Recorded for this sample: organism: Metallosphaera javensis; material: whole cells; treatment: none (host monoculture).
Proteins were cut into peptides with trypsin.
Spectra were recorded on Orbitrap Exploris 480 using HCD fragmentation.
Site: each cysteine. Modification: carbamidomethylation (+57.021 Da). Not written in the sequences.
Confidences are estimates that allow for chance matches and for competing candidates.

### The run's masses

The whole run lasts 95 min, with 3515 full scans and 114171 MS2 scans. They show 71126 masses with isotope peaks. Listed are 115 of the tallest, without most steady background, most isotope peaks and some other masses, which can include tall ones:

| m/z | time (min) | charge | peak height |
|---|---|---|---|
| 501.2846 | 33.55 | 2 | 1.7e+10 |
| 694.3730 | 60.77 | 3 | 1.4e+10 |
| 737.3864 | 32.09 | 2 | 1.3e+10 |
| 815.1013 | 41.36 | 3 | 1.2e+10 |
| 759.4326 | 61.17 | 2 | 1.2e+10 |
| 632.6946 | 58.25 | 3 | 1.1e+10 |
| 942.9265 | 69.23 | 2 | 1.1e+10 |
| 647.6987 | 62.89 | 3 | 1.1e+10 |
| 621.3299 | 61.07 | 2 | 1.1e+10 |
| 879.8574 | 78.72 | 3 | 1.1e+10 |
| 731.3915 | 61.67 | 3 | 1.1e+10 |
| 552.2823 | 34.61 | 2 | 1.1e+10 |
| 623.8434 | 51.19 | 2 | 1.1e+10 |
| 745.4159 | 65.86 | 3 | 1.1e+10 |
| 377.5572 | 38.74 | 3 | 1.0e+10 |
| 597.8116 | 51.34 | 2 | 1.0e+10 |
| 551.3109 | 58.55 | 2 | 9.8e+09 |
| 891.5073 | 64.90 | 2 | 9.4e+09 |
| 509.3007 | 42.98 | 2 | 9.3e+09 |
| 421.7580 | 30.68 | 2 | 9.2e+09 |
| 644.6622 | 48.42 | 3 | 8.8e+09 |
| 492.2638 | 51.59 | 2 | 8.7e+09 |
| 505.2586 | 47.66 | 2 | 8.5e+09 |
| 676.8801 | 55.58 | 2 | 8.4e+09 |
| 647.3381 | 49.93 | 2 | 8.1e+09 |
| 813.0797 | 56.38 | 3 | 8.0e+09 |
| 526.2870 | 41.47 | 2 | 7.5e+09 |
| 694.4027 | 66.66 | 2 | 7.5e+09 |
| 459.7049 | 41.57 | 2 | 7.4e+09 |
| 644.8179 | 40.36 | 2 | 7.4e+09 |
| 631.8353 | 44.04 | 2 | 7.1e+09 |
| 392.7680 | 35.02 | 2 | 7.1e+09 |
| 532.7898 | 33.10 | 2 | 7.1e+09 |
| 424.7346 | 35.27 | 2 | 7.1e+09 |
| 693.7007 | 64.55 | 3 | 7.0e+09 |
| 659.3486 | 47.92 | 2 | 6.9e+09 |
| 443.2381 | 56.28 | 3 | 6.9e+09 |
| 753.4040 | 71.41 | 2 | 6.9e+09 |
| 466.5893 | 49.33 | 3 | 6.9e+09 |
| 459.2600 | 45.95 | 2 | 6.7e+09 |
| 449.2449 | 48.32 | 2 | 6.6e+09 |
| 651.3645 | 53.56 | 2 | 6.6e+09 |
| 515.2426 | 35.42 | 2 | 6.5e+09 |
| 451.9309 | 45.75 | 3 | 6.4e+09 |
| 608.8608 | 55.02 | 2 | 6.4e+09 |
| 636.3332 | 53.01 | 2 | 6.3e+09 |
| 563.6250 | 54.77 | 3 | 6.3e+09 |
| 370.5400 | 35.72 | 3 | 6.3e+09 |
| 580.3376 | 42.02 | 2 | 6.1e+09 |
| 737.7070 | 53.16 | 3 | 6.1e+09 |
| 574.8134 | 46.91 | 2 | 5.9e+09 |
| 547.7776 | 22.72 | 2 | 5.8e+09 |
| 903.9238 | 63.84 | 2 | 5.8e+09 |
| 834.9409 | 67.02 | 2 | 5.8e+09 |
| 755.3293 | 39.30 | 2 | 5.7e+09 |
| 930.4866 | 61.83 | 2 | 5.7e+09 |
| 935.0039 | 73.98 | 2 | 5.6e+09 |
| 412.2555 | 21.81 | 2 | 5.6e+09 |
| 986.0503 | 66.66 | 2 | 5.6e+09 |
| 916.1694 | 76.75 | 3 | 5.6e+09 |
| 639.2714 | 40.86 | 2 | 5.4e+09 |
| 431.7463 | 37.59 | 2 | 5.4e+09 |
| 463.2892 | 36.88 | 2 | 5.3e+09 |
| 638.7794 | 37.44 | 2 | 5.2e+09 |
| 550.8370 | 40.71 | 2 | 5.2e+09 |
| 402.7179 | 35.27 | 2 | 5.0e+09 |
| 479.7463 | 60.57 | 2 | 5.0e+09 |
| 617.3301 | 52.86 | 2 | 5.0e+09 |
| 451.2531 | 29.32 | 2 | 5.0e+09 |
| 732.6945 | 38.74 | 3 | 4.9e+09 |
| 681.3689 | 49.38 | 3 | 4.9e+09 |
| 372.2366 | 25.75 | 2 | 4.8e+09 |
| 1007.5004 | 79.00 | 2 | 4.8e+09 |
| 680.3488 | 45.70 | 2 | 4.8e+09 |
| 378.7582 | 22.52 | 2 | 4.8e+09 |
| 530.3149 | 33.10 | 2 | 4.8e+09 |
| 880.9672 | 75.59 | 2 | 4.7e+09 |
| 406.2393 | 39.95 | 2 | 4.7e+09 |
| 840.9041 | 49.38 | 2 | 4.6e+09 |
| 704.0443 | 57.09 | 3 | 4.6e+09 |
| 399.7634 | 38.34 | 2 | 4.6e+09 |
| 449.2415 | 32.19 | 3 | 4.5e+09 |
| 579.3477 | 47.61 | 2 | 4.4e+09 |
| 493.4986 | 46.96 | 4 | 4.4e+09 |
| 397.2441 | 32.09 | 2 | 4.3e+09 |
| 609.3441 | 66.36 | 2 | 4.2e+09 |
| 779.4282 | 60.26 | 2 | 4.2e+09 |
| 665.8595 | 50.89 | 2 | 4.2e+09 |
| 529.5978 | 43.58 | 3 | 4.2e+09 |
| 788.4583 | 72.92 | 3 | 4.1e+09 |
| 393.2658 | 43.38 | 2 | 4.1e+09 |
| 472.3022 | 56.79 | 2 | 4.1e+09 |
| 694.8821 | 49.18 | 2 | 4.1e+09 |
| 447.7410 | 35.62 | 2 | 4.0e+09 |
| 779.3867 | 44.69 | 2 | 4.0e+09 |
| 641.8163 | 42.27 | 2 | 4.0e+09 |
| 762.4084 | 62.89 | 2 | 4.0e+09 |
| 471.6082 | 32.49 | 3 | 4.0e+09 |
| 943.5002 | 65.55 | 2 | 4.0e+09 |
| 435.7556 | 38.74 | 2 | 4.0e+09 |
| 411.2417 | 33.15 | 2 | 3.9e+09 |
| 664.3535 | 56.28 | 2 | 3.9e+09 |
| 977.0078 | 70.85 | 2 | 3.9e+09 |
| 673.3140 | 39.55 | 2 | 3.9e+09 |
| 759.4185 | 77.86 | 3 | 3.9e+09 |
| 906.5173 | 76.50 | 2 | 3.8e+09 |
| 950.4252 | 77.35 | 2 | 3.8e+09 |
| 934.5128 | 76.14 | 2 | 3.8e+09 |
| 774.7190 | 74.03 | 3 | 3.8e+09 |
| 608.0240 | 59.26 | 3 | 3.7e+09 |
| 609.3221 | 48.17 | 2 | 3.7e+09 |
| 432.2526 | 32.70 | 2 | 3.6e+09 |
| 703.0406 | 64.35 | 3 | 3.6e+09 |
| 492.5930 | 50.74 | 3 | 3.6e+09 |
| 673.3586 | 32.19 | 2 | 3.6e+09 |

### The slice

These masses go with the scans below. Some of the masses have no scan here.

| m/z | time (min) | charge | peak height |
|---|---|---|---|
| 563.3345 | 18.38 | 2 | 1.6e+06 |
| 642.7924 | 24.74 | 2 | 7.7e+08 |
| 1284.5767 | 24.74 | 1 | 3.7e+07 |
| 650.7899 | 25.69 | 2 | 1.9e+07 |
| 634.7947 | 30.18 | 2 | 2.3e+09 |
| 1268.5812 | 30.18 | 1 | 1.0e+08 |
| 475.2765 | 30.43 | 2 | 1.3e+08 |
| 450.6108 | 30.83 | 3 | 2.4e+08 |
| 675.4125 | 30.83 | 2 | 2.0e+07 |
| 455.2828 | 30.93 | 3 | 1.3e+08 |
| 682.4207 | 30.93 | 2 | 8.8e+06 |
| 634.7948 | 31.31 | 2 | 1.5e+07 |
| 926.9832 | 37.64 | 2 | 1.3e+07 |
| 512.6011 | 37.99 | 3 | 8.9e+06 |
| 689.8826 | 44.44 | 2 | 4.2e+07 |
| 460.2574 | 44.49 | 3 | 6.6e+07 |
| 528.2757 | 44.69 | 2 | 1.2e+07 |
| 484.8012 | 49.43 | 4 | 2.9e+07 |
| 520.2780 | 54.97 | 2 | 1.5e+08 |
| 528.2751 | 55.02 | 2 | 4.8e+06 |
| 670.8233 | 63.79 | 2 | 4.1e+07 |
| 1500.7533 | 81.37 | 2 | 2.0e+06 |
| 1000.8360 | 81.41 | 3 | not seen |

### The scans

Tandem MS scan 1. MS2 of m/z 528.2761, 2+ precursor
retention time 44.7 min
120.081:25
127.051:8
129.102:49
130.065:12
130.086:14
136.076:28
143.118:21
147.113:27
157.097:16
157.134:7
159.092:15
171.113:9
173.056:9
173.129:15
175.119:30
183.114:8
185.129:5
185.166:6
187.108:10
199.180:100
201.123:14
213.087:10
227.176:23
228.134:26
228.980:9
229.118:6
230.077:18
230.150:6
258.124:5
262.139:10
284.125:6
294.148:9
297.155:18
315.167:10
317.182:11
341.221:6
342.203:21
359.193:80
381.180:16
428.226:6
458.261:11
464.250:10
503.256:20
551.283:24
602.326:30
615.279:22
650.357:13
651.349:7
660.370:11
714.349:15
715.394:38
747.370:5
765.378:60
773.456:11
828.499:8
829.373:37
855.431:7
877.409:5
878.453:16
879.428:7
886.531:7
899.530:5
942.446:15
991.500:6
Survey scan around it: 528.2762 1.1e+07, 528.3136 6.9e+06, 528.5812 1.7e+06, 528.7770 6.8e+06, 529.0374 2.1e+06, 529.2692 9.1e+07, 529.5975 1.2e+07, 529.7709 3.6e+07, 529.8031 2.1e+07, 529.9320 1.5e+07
Call: LLDVSFSM[Oxidation]K, 0.99
Fragment annotation: 147.113 is y1, 294.148 is y2, 381.180 is y3, 615.279 is y5, 714.349 is y6, 829.373 is y7, 227.176 is b2, 342.203 is b3, 129.102 is y1-H2O, 130.086 is y1-NH3, 230.150 is y2-CH4SO, 317.182 is y3-CH4SO, 464.250 is y4-CH4SO, 551.283 is y5-CH4SO, 765.378 is y7-CH4SO, 199.180 is a2, 120.081 is imm F

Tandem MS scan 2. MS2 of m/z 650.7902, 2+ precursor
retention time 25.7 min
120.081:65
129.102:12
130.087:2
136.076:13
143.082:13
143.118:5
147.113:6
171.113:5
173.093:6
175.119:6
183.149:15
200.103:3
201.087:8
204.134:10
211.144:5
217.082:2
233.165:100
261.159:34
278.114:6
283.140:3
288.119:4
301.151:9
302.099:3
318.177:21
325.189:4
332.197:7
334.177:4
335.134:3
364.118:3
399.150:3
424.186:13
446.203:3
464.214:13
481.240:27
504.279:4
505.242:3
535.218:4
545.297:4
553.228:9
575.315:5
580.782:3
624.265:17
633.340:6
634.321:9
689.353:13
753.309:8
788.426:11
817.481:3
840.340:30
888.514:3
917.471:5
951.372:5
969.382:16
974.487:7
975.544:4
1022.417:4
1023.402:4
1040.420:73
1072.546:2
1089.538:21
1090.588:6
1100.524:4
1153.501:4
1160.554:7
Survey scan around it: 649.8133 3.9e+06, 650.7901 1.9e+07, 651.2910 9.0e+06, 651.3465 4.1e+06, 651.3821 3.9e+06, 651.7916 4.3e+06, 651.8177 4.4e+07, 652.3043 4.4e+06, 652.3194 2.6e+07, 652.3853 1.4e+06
Call: FIAESEAEM[Dioxidation]NK, 0.70
Fragment annotation: 147.113 is y1, 424.186 is y3, 553.228 is y4, 624.265 is y5, 753.309 is y6, 840.340 is y7, 969.382 is y8, 1153.501 is y10, 261.159 is b2, 332.197 is b3, 1040.420 is b9, 129.102 is y1-H2O, 130.087 is y1-NH3, 535.218 is y4-H2O, 951.372 is y8-H2O, 1023.402 is y9-NH3, 1022.417 is b9-H2O, 233.165 is a2, 173.093 is internal-AE-CO, 201.087 is internal-AE, 217.082 is internal-ES, 288.119 is internal-AES, 364.118 is internal-AEM[Dioxidation], 120.081 is imm F

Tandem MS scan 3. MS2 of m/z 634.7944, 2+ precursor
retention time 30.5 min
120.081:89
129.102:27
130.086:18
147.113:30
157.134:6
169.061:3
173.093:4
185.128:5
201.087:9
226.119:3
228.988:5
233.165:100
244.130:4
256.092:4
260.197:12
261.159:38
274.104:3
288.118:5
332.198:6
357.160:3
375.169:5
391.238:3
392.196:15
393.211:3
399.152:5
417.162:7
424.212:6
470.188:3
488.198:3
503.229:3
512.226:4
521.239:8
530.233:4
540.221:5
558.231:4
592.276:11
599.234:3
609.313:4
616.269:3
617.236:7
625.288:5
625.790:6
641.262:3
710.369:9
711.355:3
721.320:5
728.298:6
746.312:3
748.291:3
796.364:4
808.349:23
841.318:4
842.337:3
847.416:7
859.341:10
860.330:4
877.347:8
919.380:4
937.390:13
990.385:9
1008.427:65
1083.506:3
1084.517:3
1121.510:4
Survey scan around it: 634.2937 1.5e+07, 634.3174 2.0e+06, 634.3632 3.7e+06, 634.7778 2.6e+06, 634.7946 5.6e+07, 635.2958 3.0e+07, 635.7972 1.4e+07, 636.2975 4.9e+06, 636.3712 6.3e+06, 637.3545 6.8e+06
Call: FIAESEAEMNK, 0.99
Fragment annotation: 147.113 is y1, 392.196 is y3, 521.239 is y4, 592.276 is y5, 721.320 is y6, 808.349 is y7, 937.390 is y8, 1121.510 is y10, 261.159 is b2, 332.198 is b3, 1008.427 is b9, 129.102 is y1-H2O, 130.086 is y1-NH3, 244.130 is y2-NH3, 375.169 is y3-NH3, 503.229 is y4-H2O, 919.380 is y8-H2O, 233.165 is a2, 625.790 is precursor-H2O++, 157.134 is internal-IA-CO, 173.093 is internal-AE-CO, 185.128 is internal-IA, 201.087 is internal-AE, 288.118 is internal-AES, 417.162 is internal-AESE, 120.081 is imm F

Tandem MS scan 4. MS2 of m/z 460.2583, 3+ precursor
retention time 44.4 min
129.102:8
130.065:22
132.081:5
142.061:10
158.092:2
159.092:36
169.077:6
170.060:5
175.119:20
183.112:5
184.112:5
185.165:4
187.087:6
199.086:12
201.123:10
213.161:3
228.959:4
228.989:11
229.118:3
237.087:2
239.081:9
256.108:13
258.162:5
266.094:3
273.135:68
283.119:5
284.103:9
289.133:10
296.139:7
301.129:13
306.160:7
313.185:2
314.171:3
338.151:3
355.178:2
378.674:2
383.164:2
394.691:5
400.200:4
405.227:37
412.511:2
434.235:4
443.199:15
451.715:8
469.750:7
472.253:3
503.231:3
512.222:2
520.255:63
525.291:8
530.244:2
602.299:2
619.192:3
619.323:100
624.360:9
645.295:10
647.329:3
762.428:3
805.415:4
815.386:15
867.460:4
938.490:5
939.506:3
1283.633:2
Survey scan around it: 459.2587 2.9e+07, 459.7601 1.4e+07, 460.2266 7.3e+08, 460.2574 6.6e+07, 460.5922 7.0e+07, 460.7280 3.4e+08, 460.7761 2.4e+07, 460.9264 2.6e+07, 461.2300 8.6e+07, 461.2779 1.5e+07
Call: EVVLAGWVHNVR, 0.95
Fragment annotation: 175.119 is y1, 525.291 is y4, 624.360 is y5, 867.460 is y7, 434.235 is y7++, 938.490 is y8, 469.750 is y8++, 229.118 is b2, 158.092 is y1-NH3, 201.123 is a2, 159.092 is imm W

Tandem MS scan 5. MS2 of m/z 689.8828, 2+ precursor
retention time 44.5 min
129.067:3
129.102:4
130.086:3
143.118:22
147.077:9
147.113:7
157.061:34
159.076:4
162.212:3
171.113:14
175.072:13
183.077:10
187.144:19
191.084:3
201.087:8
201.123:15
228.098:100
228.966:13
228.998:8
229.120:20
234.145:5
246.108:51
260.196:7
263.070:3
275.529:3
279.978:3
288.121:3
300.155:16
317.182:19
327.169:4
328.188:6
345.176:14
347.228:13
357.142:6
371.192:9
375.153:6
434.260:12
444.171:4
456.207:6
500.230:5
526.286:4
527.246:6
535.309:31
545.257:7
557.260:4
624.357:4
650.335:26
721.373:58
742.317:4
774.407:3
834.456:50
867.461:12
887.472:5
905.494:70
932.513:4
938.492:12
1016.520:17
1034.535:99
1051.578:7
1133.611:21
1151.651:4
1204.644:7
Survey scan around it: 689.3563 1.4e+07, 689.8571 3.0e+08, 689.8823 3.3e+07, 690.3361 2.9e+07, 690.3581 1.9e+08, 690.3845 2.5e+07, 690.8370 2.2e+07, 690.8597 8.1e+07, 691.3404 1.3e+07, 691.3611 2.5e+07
Same neutral mass as scan 4, at another charge and at about the same time. Shared peaks include scan 4's b2, y5, y7 and y8.
Call: EVVLAGWVHNVR, 0.90
Fragment annotation: 624.357 is y5, 867.461 is y7, 938.492 is y8, 1051.578 is y9, 526.286 is y9++, 229.120 is b2, 328.188 is b3, 1204.644 is b11, 1034.535 is y9-NH3, 1133.611 is y10-NH3, 201.123 is a2

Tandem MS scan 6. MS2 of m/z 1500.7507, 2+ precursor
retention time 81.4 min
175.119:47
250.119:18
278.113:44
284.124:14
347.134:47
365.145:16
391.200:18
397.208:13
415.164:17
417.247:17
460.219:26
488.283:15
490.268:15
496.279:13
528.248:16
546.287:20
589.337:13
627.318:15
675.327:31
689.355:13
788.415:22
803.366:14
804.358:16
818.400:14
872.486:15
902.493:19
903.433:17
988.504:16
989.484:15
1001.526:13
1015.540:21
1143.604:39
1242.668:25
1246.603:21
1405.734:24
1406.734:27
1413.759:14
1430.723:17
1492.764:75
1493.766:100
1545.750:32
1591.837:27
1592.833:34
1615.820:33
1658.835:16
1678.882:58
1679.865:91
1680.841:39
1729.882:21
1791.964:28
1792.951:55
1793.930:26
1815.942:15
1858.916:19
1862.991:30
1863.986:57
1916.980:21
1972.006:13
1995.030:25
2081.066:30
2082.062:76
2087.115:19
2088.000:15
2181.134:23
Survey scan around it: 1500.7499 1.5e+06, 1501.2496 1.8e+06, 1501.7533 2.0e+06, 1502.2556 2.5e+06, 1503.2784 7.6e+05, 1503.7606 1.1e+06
Call: NYSIANSAVSMALSVSYVQNLIEELER, 0.99
Fragment annotation: 175.119 is y1, 417.247 is y3, 546.287 is y4, 675.327 is y5, 788.415 is y6, 1015.540 is y8, 1143.604 is y9, 1242.668 is y10, 1405.734 is y11, 1492.764 is y12, 1591.837 is y13, 1678.882 is y14, 1791.964 is y15, 1862.991 is y16, 2081.066 is y18, 278.113 is b2, 365.145 is b3, 988.504 is y17-H2O++, 347.134 is b3-H2O, 460.219 is b4-H2O, 803.366 is b8-H2O, 804.358 is b8-NH3, 903.433 is b9-NH3, 250.119 is a2, 391.200 is internal-YVQ, 1406.734 is y11 13C, 1493.766 is y12 13C, 1592.833 is y13 13C, 1863.986 is y16 13C

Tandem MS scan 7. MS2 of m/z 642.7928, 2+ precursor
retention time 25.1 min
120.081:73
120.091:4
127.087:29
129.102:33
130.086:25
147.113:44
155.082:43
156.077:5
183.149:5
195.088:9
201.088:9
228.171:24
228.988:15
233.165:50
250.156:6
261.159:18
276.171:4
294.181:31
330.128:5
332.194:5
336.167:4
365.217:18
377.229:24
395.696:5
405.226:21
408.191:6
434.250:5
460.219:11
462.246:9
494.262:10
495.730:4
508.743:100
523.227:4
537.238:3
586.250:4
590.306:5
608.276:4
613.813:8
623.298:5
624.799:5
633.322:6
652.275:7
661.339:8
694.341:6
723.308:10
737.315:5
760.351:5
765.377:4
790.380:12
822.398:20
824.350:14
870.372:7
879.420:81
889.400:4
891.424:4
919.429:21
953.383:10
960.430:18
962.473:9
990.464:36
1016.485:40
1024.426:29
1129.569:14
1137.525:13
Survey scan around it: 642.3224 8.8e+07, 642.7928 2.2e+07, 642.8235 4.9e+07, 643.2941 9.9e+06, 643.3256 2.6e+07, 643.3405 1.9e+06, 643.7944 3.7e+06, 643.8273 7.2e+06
Compared with scan 3, the neutral mass is about 16.00 Da heavier. Shared peaks include scan 3's b2, b3 and y1. Moved by the same mass: scan 3's b9 to 1024.426, y3 to 408.191, y4 to 537.238, y5 to 608.276, y6 to 737.315.
Call: FIAESEAEM[Oxidation]NK, 0.99
Fragment annotation: 147.113 is y1, 408.191 is y3, 537.238 is y4, 608.276 is y5, 737.315 is y6, 824.350 is y7, 953.383 is y8, 1137.525 is y10, 261.159 is b2, 332.194 is b3, 1024.426 is b9, 129.102 is y1-H2O, 130.086 is y1-NH3, 760.351 is y7-CH4SO, 960.430 is y9-CH4SO, 233.165 is a2, 330.128 is internal-EAE, 120.081 is imm F
Probable co-eluting peptide: GPLHGGAAEEAFK [z=2] - 155.082 is b2, 294.181 is y2, 365.217 is y3, 405.226 is b4, 462.246 is b5, 494.262 is y4, 590.306 is b7, 661.339 is b8, 694.341 is y6, 765.377 is y7, 790.380 is b9, 822.398 is y8, 879.420 is y9, 919.429 is b10, 990.464 is b11, 1016.485 is y10, 1129.569 is y11

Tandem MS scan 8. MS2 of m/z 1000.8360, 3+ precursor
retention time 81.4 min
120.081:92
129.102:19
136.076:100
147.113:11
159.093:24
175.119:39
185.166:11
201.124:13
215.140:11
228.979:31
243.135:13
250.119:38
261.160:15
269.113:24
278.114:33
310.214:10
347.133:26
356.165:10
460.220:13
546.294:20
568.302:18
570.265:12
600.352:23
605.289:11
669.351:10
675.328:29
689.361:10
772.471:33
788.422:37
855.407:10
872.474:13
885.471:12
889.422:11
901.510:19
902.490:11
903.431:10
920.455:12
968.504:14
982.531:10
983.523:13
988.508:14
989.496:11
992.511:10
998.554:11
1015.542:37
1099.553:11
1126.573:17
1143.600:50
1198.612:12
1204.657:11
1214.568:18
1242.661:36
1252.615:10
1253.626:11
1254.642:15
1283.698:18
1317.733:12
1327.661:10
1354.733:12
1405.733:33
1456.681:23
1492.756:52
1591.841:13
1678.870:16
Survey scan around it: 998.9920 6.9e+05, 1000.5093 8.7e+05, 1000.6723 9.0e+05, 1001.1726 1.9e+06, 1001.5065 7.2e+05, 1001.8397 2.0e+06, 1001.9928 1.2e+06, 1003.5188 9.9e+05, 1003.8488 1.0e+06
The same neutral mass as scan 6, at another charge and at about the same time. The peaks in common include that scan's y6, y8, y9, y10, y11, y12, y13 and y14.
Call: NYSIANSAVSMALSVSYVQNLIEELER, 0.99
Fragment annotation: 175.119 is y1, 546.294 is y4, 675.328 is y5, 788.422 is y6, 901.510 is y7, 1015.542 is y8, 1143.600 is y9, 1242.661 is y10, 1405.733 is y11, 1492.756 is y12, 1591.841 is y13, 1678.870 is y14, 278.114 is b2, 920.455 is b9, 1126.573 is y9-NH3, 988.508 is y17-H2O++, 1253.626 is y23-NH3++, 347.133 is b3-H2O, 460.220 is b4-H2O, 903.431 is b9-NH3, 250.119 is a2, 201.124 is internal-SI, 215.140 is internal-IE-CO, 243.135 is internal-IE, 136.076 is imm Y

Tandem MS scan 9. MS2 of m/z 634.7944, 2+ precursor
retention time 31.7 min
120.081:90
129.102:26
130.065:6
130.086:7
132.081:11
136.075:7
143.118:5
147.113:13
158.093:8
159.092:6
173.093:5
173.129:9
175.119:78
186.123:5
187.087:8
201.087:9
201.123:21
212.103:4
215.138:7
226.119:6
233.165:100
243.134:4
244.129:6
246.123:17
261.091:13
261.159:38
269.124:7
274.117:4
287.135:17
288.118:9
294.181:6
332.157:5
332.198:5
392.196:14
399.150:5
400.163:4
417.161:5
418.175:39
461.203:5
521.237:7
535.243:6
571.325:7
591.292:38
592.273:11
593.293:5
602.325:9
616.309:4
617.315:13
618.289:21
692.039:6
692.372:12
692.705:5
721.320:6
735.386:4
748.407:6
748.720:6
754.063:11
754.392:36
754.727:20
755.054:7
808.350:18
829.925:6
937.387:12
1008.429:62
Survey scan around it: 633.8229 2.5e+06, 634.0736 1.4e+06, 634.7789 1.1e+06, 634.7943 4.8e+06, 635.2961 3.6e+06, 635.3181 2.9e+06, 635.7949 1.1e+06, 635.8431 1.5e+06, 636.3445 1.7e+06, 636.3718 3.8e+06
Same precursor as scan 3. Recurring here: that scan's b9, y1, y3, y4, y5, y6, y7 and y8.
Call: FIAESEAEMNK, 0.99
Fragment annotation: 147.113 is y1, 392.196 is y3, 521.237 is y4, 592.273 is y5, 721.320 is y6, 808.350 is y7, 937.387 is y8, 261.159 is b2, 332.198 is b3, 1008.429 is b9, 129.102 is y1-H2O, 130.086 is y1-NH3, 244.129 is y2-NH3, 233.165 is a2, 288.118 is internal-AES, 417.161 is internal-AESE, 120.081 is imm F

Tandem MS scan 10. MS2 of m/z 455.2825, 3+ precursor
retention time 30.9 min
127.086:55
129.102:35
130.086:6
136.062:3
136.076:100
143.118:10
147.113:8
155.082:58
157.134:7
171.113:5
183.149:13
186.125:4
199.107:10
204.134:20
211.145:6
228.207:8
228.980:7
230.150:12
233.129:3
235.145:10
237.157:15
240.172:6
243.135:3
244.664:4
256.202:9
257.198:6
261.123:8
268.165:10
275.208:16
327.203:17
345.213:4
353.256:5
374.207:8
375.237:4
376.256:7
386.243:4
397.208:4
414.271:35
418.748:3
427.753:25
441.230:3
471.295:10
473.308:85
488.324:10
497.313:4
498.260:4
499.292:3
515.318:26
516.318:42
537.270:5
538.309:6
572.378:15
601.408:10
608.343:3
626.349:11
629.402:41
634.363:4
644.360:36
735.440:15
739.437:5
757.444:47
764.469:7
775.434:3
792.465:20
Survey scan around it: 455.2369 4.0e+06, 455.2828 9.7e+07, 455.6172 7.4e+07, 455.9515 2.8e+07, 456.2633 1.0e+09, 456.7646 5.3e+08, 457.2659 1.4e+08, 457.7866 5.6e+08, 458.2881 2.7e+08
Call: K[Methyl]IPYIYVPTKK, 0.90
Fragment annotation: 147.113 is y1, 275.208 is y2, 376.256 is y3, 473.308 is y4, 237.157 is y4++, 572.378 is y5, 735.440 is y6, 256.202 is b2, 353.256 is b3, 516.318 is b4, 629.402 is b5, 792.465 is b6, 129.102 is y1-H2O, 130.086 is y1-NH3, 257.198 is y2-H2O, 499.292 is b4-NH3, 775.434 is b6-NH3, 228.207 is a2, 488.324 is a4, 601.408 is a5, 764.469 is a6, 171.113 is internal-PT-CO, 183.149 is internal-IP-CO, 199.107 is internal-PT, 211.145 is internal-IP, 230.150 is internal-TK, 233.129 is internal-PY-CO, 261.123 is internal-PY, 327.203 is internal-PTK, 374.207 is internal-IPY, 537.270 is internal-PYIY, 136.076 is imm Y

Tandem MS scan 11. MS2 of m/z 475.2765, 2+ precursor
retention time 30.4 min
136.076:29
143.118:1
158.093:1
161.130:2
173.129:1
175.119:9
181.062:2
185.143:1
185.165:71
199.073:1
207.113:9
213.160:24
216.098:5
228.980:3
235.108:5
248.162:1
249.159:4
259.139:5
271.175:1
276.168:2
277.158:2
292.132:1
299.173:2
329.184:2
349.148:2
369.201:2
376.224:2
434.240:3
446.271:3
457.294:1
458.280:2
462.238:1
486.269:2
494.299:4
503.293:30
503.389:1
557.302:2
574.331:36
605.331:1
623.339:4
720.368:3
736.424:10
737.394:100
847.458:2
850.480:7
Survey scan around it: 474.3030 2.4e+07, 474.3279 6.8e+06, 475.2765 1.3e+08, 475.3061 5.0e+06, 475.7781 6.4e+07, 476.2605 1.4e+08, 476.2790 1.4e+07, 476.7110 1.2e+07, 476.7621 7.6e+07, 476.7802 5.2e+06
Call: VIYAGGITR, 0.99
Fragment annotation: 175.119 is y1, 276.168 is y2, 446.271 is y4, 503.293 is y5, 574.331 is y6, 737.394 is y7, 369.201 is y7++, 850.480 is y8, 213.160 is b2, 376.224 is b3, 158.093 is y1-NH3, 259.139 is y2-NH3, 557.302 is y6-NH3, 720.368 is y7-NH3, 486.269 is b5-H2O, 185.165 is a2, 207.113 is internal-YA-CO, 235.108 is internal-YA, 299.173 is internal-AGGI, 329.184 is internal-GGIT, 349.148 is internal-YAGG, 136.076 is imm Y

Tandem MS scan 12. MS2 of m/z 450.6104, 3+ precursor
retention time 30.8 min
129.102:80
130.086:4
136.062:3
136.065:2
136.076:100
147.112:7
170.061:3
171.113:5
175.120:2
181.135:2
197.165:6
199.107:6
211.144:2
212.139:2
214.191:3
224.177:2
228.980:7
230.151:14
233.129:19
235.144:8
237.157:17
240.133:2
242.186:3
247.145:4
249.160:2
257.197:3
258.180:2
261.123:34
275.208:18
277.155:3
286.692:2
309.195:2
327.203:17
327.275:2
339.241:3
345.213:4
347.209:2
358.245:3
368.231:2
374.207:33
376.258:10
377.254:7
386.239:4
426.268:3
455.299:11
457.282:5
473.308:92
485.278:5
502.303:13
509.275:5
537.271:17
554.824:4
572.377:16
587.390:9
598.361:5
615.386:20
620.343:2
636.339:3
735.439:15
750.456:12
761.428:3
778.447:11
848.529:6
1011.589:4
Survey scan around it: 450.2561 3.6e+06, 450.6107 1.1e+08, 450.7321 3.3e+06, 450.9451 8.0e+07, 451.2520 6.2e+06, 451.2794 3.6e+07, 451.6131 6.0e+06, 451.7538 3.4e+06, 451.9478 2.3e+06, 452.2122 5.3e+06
Against scan 10, the neutral mass is about 14.02 Da lighter. The peaks in common include scan 10's y1, y2, y3, y4, y4++, y5 and y6. Shifted by that mass: that scan's b2 to 242.186, b3 to 339.241, b4 to 502.303, b5 to 615.386, b6 to 778.447.
Call: KIPYIYVPTKK, 0.99
Fragment annotation: 147.112 is y1, 275.208 is y2, 376.258 is y3, 473.308 is y4, 237.157 is y4++, 572.377 is y5, 286.692 is y5++, 735.439 is y6, 848.529 is y7, 1011.589 is y8, 554.824 is y9++, 242.186 is b2, 339.241 is b3, 502.303 is b4, 615.386 is b5, 778.447 is b6, 129.102 is y1-H2O, 130.086 is y1-NH3, 257.197 is y2-H2O, 258.180 is y2-NH3, 358.245 is y3-H2O, 455.299 is y4-H2O, 224.177 is b2-H2O, 485.278 is b4-NH3, 598.361 is b5-NH3, 761.428 is b6-NH3, 214.191 is a2, 587.390 is a5, 750.456 is a6, 171.113 is internal-PT-CO, 199.107 is internal-PT, 211.144 is internal-IP, 212.139 is internal-TK-H2O, 230.151 is internal-TK, 233.129 is internal-PY-CO, 249.160 is internal-YI-CO, 261.123 is internal-PY, 277.155 is internal-YI, 309.195 is internal-PTK-H2O, 327.203 is internal-PTK, 374.207 is internal-IPY, 426.268 is internal-VPTK, 537.271 is internal-PYIY, 636.339 is internal-PYIYV, 136.076 is imm Y

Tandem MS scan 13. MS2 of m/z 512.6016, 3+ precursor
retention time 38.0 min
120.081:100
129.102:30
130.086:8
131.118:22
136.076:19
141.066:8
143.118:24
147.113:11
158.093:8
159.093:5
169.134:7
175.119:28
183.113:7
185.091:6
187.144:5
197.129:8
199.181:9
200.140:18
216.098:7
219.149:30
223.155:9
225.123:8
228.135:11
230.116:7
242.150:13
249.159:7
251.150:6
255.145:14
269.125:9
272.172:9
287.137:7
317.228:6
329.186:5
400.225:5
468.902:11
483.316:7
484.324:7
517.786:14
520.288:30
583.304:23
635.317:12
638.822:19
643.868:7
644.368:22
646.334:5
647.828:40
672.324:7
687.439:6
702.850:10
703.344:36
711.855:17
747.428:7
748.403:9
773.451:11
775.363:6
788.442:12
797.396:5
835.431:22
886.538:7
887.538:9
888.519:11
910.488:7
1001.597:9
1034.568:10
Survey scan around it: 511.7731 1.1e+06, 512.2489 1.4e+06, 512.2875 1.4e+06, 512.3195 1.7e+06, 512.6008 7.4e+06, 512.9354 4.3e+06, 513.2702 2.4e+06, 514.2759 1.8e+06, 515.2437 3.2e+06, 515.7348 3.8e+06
Call: IQEMGK[Methyl]SLDFTPR, 0.90
Fragment annotation: 175.119 is y1, 272.172 is y2, 520.288 is y4, 635.317 is y5, 748.403 is y6, 835.431 is y7, 1034.568 is y9, 517.786 is y9++, 583.304 is y10++, 647.828 is y11++, 711.855 is y12++, 242.150 is b2, 158.093 is y1-NH3, 255.145 is y2-NH3, 638.822 is y11-H2O++, 702.850 is y12-H2O++, 703.344 is y12-NH3++, 225.123 is b2-NH3, 200.140 is internal-GK[Methyl], 120.081 is imm F

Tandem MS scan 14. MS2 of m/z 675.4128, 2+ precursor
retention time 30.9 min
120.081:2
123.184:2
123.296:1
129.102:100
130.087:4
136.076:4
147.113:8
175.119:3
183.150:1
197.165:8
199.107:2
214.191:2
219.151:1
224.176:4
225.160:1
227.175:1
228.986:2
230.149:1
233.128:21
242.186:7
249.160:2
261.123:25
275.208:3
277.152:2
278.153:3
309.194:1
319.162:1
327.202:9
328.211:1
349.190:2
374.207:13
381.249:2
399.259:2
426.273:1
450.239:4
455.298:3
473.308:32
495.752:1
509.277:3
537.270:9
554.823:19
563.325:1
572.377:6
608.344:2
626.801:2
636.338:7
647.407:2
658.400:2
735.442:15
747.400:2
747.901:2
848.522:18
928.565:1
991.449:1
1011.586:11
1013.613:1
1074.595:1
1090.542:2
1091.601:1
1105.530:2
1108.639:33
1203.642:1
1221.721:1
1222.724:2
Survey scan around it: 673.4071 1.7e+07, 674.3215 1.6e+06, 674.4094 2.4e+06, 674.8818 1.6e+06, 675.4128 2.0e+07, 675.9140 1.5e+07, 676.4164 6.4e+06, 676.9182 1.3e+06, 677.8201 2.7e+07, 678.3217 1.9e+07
The same neutral mass as scan 12, at another charge and at about the same time. Shared peaks include scan 12's y1, y2, y4, y5, y6, y7, y8 and y9++.
Call: KIPYIYVPTKK, 0.99
Fragment annotation: 147.113 is y1, 275.208 is y2, 473.308 is y4, 572.377 is y5, 735.442 is y6, 848.522 is y7, 1011.586 is y8, 1108.639 is y9, 554.823 is y9++, 1221.721 is y10, 242.186 is b2, 129.102 is y1-H2O, 130.087 is y1-NH3, 455.298 is y4-H2O, 224.176 is b2-H2O, 225.160 is b2-NH3, 214.191 is a2, 199.107 is internal-PT, 230.149 is internal-TK, 233.128 is internal-PY-CO, 249.160 is internal-YI-CO, 261.123 is internal-PY, 277.152 is internal-YI, 309.194 is internal-PTK-H2O, 327.202 is internal-PTK, 374.207 is internal-IPY, 426.273 is internal-VPTK, 537.270 is internal-PYIY, 636.338 is internal-PYIYV, 136.076 is imm Y, 1222.724 is y10 13C

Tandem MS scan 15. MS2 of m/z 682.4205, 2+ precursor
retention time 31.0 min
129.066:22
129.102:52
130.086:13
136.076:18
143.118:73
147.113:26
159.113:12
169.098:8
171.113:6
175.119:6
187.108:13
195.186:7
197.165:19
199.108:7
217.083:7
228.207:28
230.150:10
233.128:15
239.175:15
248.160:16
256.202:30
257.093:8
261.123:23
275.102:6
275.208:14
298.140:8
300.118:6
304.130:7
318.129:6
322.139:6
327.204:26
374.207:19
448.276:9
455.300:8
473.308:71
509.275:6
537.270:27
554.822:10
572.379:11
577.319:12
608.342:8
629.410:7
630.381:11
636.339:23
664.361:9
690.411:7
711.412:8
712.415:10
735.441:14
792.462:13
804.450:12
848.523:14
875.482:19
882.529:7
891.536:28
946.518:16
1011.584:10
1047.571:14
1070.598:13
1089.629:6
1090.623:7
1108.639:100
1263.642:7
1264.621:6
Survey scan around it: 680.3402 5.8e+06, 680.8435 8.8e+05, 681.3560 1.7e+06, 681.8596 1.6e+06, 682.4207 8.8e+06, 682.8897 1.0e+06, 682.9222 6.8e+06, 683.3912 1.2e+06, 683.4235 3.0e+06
The same neutral mass as scan 10, in a different charge state and at about the same time. Shared peaks include that scan's b2, b5, b6, y1, y2, y4, y5 and y6.
Call: K[Methyl]IPYIYVPTKK, 0.90
Fragment annotation: 147.113 is y1, 275.208 is y2, 473.308 is y4, 572.379 is y5, 735.441 is y6, 848.523 is y7, 1011.584 is y8, 1108.639 is y9, 554.822 is y9++, 256.202 is b2, 629.410 is b5, 792.462 is b6, 891.536 is b7, 1089.629 is b9, 129.102 is y1-H2O, 130.086 is y1-NH3, 455.300 is y4-H2O, 1090.623 is y9-H2O, 239.175 is b2-NH3, 228.207 is a2, 171.113 is internal-PT-CO, 199.108 is internal-PT, 230.150 is internal-TK, 233.128 is internal-PY-CO, 261.123 is internal-PY, 327.204 is internal-PTK, 374.207 is internal-IPY, 537.270 is internal-PYIY, 636.339 is internal-PYIYV, 136.076 is imm Y

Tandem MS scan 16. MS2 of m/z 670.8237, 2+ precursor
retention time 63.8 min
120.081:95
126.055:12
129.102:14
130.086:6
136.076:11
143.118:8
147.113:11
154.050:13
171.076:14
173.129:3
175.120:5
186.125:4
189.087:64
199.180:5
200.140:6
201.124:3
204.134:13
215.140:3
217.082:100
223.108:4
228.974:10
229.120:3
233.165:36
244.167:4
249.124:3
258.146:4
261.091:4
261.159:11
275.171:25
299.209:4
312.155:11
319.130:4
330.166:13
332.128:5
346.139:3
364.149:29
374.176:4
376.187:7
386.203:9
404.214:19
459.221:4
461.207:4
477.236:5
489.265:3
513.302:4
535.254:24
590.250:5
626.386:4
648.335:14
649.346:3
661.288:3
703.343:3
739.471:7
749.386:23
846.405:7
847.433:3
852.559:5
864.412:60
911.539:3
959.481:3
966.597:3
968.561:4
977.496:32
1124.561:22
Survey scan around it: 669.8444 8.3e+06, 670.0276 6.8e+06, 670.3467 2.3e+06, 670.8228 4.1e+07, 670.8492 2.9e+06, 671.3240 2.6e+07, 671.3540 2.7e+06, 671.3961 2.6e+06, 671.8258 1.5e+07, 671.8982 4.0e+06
Call: SEFLDTLMEAGK, 0.99
Fragment annotation: 147.113 is y1, 204.134 is y2, 275.171 is y3, 404.214 is y4, 535.254 is y5, 648.335 is y6, 749.386 is y7, 864.412 is y8, 977.496 is y9, 1124.561 is y10, 217.082 is b2, 364.149 is b3, 477.236 is b4, 129.102 is y1-H2O, 130.086 is y1-NH3, 186.125 is y2-H2O, 258.146 is y3-NH3, 386.203 is y4-H2O, 846.405 is y8-H2O, 959.481 is y9-H2O, 346.139 is b3-H2O, 459.221 is b4-H2O, 189.087 is a2, 201.124 is internal-LD-CO, 215.140 is internal-TL, 229.120 is internal-LD, 233.165 is internal-FL-CO, 261.091 is internal-ME, 261.159 is internal-FL, 312.155 is internal-LDT-H2O, 330.166 is internal-LDT, 332.128 is internal-MEA, 374.176 is internal-LME, 376.187 is internal-FLD, 461.207 is internal-DTLM, 120.081 is imm F

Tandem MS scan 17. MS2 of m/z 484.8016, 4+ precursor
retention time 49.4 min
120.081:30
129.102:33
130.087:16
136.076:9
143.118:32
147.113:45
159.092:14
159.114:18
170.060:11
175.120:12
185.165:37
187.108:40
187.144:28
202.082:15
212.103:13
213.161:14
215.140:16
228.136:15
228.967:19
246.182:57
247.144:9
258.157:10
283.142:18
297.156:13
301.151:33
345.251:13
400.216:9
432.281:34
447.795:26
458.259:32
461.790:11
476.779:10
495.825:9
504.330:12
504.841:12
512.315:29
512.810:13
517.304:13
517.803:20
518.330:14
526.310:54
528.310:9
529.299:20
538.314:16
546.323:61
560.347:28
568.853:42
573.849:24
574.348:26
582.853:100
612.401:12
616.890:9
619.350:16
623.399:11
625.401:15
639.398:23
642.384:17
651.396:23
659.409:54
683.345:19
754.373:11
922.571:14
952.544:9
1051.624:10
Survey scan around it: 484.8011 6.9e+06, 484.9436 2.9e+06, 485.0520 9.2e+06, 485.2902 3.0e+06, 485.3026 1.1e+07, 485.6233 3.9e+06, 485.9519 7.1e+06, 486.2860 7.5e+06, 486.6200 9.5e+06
Call: LVK[Methyl]EKPNVELILNSVVK, 0.40 or LVKEK[Methyl]PNVELILNSVVK, 0.40 or LVKE[Methyl]KPNVELILNSVVK, 0.10
Fragment annotation, taking the likeliest candidate: 147.113 is y1, 246.182 is y2, 345.251 is y3, 432.281 is y4, 546.323 is y5, 659.409 is y6, 213.161 is b2, 612.401 is b5, 922.571 is b8, 461.790 is b8++, 1051.624 is b9, 526.310 is b9++, 582.853 is b10++, 639.398 is b11++, 129.102 is y1-H2O, 130.087 is y1-NH3, 528.310 is y5-H2O, 529.299 is y5-NH3, 642.384 is y6-NH3, 517.304 is b9-H2O++, 517.803 is b9-NH3++, 573.849 is b10-H2O++, 574.348 is b10-NH3++, 185.165 is a2, 159.114 is internal-SV-CO, 187.108 is internal-SV, 202.082 is internal-NS, 212.103 is internal-PN, 228.136 is internal-LN, 283.142 is internal-NSV-H2O, 301.151 is internal-NSV, 400.216 is internal-NSVV

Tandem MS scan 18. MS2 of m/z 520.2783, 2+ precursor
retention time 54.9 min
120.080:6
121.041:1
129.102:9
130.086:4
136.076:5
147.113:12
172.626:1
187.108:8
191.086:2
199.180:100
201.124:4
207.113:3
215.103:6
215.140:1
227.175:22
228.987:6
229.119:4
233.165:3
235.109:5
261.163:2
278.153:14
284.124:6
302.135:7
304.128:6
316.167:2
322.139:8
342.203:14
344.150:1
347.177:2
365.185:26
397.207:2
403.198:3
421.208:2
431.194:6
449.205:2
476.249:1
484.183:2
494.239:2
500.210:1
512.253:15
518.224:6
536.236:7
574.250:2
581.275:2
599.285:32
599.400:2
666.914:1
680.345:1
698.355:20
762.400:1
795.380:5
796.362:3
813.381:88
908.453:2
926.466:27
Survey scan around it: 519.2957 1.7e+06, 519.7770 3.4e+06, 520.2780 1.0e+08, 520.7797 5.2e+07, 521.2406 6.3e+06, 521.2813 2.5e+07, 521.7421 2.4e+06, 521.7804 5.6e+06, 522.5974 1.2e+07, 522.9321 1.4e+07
Against scan 1, the neutral mass is about 16.00 Da lighter. Shared peaks include that scan's b2, b3 and y1. Shifted by that mass: scan 1's y2 to 278.153, y3 to 365.185, y5 to 599.285, y6 to 698.355, y7 to 813.381.
Call: LLDVSFSMK, 0.99
Fragment annotation: 147.113 is y1, 278.153 is y2, 365.185 is y3, 512.253 is y4, 599.285 is y5, 698.355 is y6, 813.381 is y7, 926.466 is y8, 227.175 is b2, 342.203 is b3, 762.400 is b7, 129.102 is y1-H2O, 130.086 is y1-NH3, 347.177 is y3-H2O, 494.239 is y4-H2O, 581.275 is y5-H2O, 680.345 is y6-H2O, 796.362 is y7-NH3, 908.453 is y8-H2O, 199.180 is a2, 187.108 is internal-VS, 201.124 is internal-LD-CO, 207.113 is internal-SF-CO, 215.103 is internal-DV, 229.119 is internal-LD, 235.109 is internal-SF, 284.124 is internal-DVS-H2O, 302.135 is internal-DVS, 304.128 is internal-SFS-H2O, 322.139 is internal-SFS, 421.208 is internal-VSFS, 449.205 is internal-DVSF, 120.080 is imm F

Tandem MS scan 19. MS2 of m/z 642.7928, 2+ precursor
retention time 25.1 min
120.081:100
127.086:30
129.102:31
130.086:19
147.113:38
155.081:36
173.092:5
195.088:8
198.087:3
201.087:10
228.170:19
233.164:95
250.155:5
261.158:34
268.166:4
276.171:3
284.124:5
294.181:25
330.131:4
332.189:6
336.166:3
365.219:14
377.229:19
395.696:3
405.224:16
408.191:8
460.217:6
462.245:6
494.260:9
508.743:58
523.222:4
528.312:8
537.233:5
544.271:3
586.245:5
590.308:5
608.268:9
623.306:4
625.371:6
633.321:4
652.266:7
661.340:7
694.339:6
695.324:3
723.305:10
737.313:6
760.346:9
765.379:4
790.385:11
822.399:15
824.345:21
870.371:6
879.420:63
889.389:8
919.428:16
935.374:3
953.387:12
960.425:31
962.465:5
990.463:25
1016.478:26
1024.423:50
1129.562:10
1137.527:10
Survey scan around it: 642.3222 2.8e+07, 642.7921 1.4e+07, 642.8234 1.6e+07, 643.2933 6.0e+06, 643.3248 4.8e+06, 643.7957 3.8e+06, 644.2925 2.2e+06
Same precursor as scan 7 and at about the same time. Recurring here: that scan's b9, y1, y3, y4, y5, y6, y7 and y8.
Call: FIAESEAEM[Oxidation]NK, 0.99
Fragment annotation: 147.113 is y1, 408.191 is y3, 537.233 is y4, 608.268 is y5, 737.313 is y6, 824.345 is y7, 953.387 is y8, 261.158 is b2, 1024.423 is b9, 129.102 is y1-H2O, 130.086 is y1-NH3, 544.271 is y5-CH4SO, 760.346 is y7-CH4SO, 889.389 is y8-CH4SO, 935.374 is y8-H2O, 960.425 is y9-CH4SO, 233.164 is a2, 330.131 is internal-EAE, 120.081 is imm F
Probable co-eluting peptide: GPLHGGAAEEAFK [z=2] - 155.081 is b2, 268.166 is b3, 294.181 is y2, 365.219 is y3, 405.224 is b4, 462.245 is b5, 494.260 is y4, 590.308 is b7, 623.306 is y5, 661.340 is b8, 694.339 is y6, 765.379 is y7, 790.385 is b9, 822.399 is y8, 879.420 is y9, 919.428 is b10, 990.463 is b11, 1016.478 is y10, 1129.562 is y11, 1137.527 is b12

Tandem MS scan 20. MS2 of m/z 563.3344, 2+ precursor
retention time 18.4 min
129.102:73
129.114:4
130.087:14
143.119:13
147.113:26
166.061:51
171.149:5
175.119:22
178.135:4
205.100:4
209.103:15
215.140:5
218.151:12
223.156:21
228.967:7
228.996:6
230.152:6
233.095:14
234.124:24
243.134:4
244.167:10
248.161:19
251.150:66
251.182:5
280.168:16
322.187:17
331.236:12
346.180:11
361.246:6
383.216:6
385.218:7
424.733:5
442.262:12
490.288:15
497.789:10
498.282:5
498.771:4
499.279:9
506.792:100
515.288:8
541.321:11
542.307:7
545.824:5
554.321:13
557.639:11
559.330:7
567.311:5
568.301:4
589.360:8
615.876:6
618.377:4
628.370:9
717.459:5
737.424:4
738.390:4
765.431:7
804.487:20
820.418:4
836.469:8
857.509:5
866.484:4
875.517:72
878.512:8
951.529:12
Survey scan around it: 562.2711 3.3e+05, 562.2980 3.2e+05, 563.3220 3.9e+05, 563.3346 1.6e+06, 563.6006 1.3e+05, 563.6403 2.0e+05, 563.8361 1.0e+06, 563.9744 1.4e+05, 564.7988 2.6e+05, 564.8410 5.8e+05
Call: IHASKVEITK, 0.99
Fragment annotation: 147.113 is y1, 248.161 is y2, 361.246 is y3, 490.288 is y4, 589.360 is y5, 717.459 is y6, 804.487 is y7, 875.517 is y8, 506.792 is y9++, 251.150 is b2, 322.187 is b3, 765.431 is b7, 383.216 is b7++, 878.512 is b8, 129.102 is y1-H2O, 130.087 is y1-NH3, 230.152 is y2-H2O, 857.509 is y8-H2O, 497.789 is y9-H2O++, 498.282 is y9-NH3++, 618.377 is b6-H2O, 223.156 is a2, 554.321 is precursor-H2O++, 209.103 is internal-HA, 215.140 is internal-IT, 243.134 is internal-EI

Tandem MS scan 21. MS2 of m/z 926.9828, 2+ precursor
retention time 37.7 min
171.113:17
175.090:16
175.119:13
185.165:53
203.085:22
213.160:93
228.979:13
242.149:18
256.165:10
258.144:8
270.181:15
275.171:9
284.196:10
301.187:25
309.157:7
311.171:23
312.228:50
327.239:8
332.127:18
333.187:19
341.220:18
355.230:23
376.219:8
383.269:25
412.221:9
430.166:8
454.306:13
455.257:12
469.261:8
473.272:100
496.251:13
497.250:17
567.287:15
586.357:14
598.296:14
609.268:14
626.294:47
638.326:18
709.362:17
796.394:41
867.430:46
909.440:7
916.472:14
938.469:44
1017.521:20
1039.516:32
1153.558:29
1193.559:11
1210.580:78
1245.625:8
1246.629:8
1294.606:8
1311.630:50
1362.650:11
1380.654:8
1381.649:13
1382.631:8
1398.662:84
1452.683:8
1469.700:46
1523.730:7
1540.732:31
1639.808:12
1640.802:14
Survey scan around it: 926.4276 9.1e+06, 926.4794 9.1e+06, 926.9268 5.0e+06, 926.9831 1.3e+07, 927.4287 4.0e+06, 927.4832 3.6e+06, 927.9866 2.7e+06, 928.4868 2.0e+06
Call: IVVAASTGNTAASAAAYSAR isolated at M+1, 0.99
Fragment annotation: 175.119 is y1, 333.187 is y3, 496.251 is y4, 567.287 is y5, 638.326 is y6, 709.362 is y7, 796.394 is y8, 867.430 is y9, 938.469 is y10, 1039.516 is y11, 1153.558 is y12, 1210.580 is y13, 1311.630 is y14, 1398.662 is y15, 1469.700 is y16, 1540.732 is y17, 1639.808 is y18, 213.160 is b2, 312.228 is b3, 383.269 is b4, 454.306 is b5, 1193.559 is y13-NH3, 1294.606 is y14-NH3, 1380.654 is y15-H2O, 1452.683 is y16-NH3, 185.165 is a2, 171.113 is internal-VA, 242.149 is internal-VAA, 270.181 is internal-VVA, 341.220 is internal-VVAA, 1381.649 is y15-H2O 13C, 1640.802 is y18 13C

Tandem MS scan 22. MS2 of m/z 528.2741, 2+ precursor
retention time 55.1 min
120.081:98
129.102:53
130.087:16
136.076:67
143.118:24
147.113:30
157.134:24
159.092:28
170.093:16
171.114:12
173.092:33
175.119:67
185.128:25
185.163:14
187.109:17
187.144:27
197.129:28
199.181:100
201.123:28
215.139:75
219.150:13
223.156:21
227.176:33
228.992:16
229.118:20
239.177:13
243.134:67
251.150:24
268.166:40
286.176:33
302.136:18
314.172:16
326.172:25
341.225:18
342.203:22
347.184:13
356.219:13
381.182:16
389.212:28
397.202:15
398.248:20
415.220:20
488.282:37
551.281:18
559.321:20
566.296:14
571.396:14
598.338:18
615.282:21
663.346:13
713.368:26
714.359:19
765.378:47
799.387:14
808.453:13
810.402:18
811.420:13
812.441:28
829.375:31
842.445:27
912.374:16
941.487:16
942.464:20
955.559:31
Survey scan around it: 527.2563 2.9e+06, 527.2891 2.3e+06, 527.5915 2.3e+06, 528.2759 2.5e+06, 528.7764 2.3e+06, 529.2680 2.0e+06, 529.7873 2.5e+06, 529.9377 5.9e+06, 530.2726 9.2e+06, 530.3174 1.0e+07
Same precursor as scan 1, but 10 min later. The peaks in common include that scan's b2, b3, y1, y3, y5, y6 and y7.
Call: LLDVSFSM[Oxidation]K, 0.99
Fragment annotation: 147.113 is y1, 381.182 is y3, 615.282 is y5, 714.359 is y6, 829.375 is y7, 942.464 is y8, 227.176 is b2, 342.203 is b3, 129.102 is y1-H2O, 130.087 is y1-NH3, 551.281 is y5-CH4SO, 765.378 is y7-CH4SO, 199.181 is a2, 302.136 is internal-DVS, 415.220 is internal-LDVS, 120.081 is imm F

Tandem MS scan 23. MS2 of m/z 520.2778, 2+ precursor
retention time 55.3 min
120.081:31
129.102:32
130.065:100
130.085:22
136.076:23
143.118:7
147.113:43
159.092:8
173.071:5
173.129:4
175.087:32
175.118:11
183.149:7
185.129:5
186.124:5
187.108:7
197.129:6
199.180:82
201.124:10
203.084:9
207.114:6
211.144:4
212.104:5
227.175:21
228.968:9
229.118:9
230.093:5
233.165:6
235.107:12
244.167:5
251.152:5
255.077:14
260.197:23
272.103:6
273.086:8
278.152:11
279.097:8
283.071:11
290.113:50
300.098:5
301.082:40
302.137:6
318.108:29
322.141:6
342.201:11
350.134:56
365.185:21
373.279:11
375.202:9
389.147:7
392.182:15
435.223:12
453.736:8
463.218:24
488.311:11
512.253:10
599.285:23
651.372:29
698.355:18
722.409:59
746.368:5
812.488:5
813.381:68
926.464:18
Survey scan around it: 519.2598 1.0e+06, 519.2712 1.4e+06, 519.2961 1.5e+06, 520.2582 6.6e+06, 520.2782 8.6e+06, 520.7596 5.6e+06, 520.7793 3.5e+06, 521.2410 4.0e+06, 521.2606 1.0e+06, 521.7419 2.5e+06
Same precursor as scan 18 and at about the same time. Recurring here: that scan's y1, y2, y3, y4, y5, y6, y7 and y8.
Call: LLDVSFSMK, 0.99
Fragment annotation: 147.113 is y1, 278.152 is y2, 365.185 is y3, 512.253 is y4, 599.285 is y5, 698.355 is y6, 813.381 is y7, 926.464 is y8, 227.175 is b2, 342.201 is b3, 129.102 is y1-H2O, 130.085 is y1-NH3, 199.180 is a2, 302.137 is internal-DVS, 322.141 is internal-SFS, 120.081 is imm F

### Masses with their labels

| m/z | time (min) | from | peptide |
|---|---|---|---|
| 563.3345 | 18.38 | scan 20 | IHASKVEITK |
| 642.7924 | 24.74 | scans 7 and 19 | FIAESEAEM[Oxidation]NK |
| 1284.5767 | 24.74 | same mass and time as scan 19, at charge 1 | FIAESEAEM[Oxidation]NK |
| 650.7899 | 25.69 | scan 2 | FIAESEAEM[Dioxidation]NK (uncertain) |
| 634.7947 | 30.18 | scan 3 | FIAESEAEMNK |
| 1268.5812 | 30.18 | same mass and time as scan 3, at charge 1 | FIAESEAEMNK |
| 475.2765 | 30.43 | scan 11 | VIYAGGITR |
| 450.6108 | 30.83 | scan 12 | KIPYIYVPTKK |
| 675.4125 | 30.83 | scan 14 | KIPYIYVPTKK |
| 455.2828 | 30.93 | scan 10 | K[Methyl]IPYIYVPTKK |
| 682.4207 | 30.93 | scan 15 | K[Methyl]IPYIYVPTKK |
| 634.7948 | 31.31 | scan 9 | FIAESEAEMNK |
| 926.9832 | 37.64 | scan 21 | IVVAASTGNTAASAAAYSAR isolated at M+1 |
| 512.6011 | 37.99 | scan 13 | IQEMGK[Methyl]SLDFTPR |
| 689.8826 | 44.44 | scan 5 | EVVLAGWVHNVR |
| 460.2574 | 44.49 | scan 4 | EVVLAGWVHNVR |
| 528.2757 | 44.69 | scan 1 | LLDVSFSM[Oxidation]K |
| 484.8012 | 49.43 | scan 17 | LVK[Methyl]EKPNVELILNSVVK (site uncertain) |
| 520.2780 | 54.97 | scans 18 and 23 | LLDVSFSMK |
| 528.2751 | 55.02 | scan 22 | LLDVSFSM[Oxidation]K |
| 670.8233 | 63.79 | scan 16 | SEFLDTLMEAGK |
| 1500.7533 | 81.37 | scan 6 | NYSIANSAVSMALSVSYVQNLIEELER |
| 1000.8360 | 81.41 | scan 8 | NYSIANSAVSMALSVSYVQNLIEELER |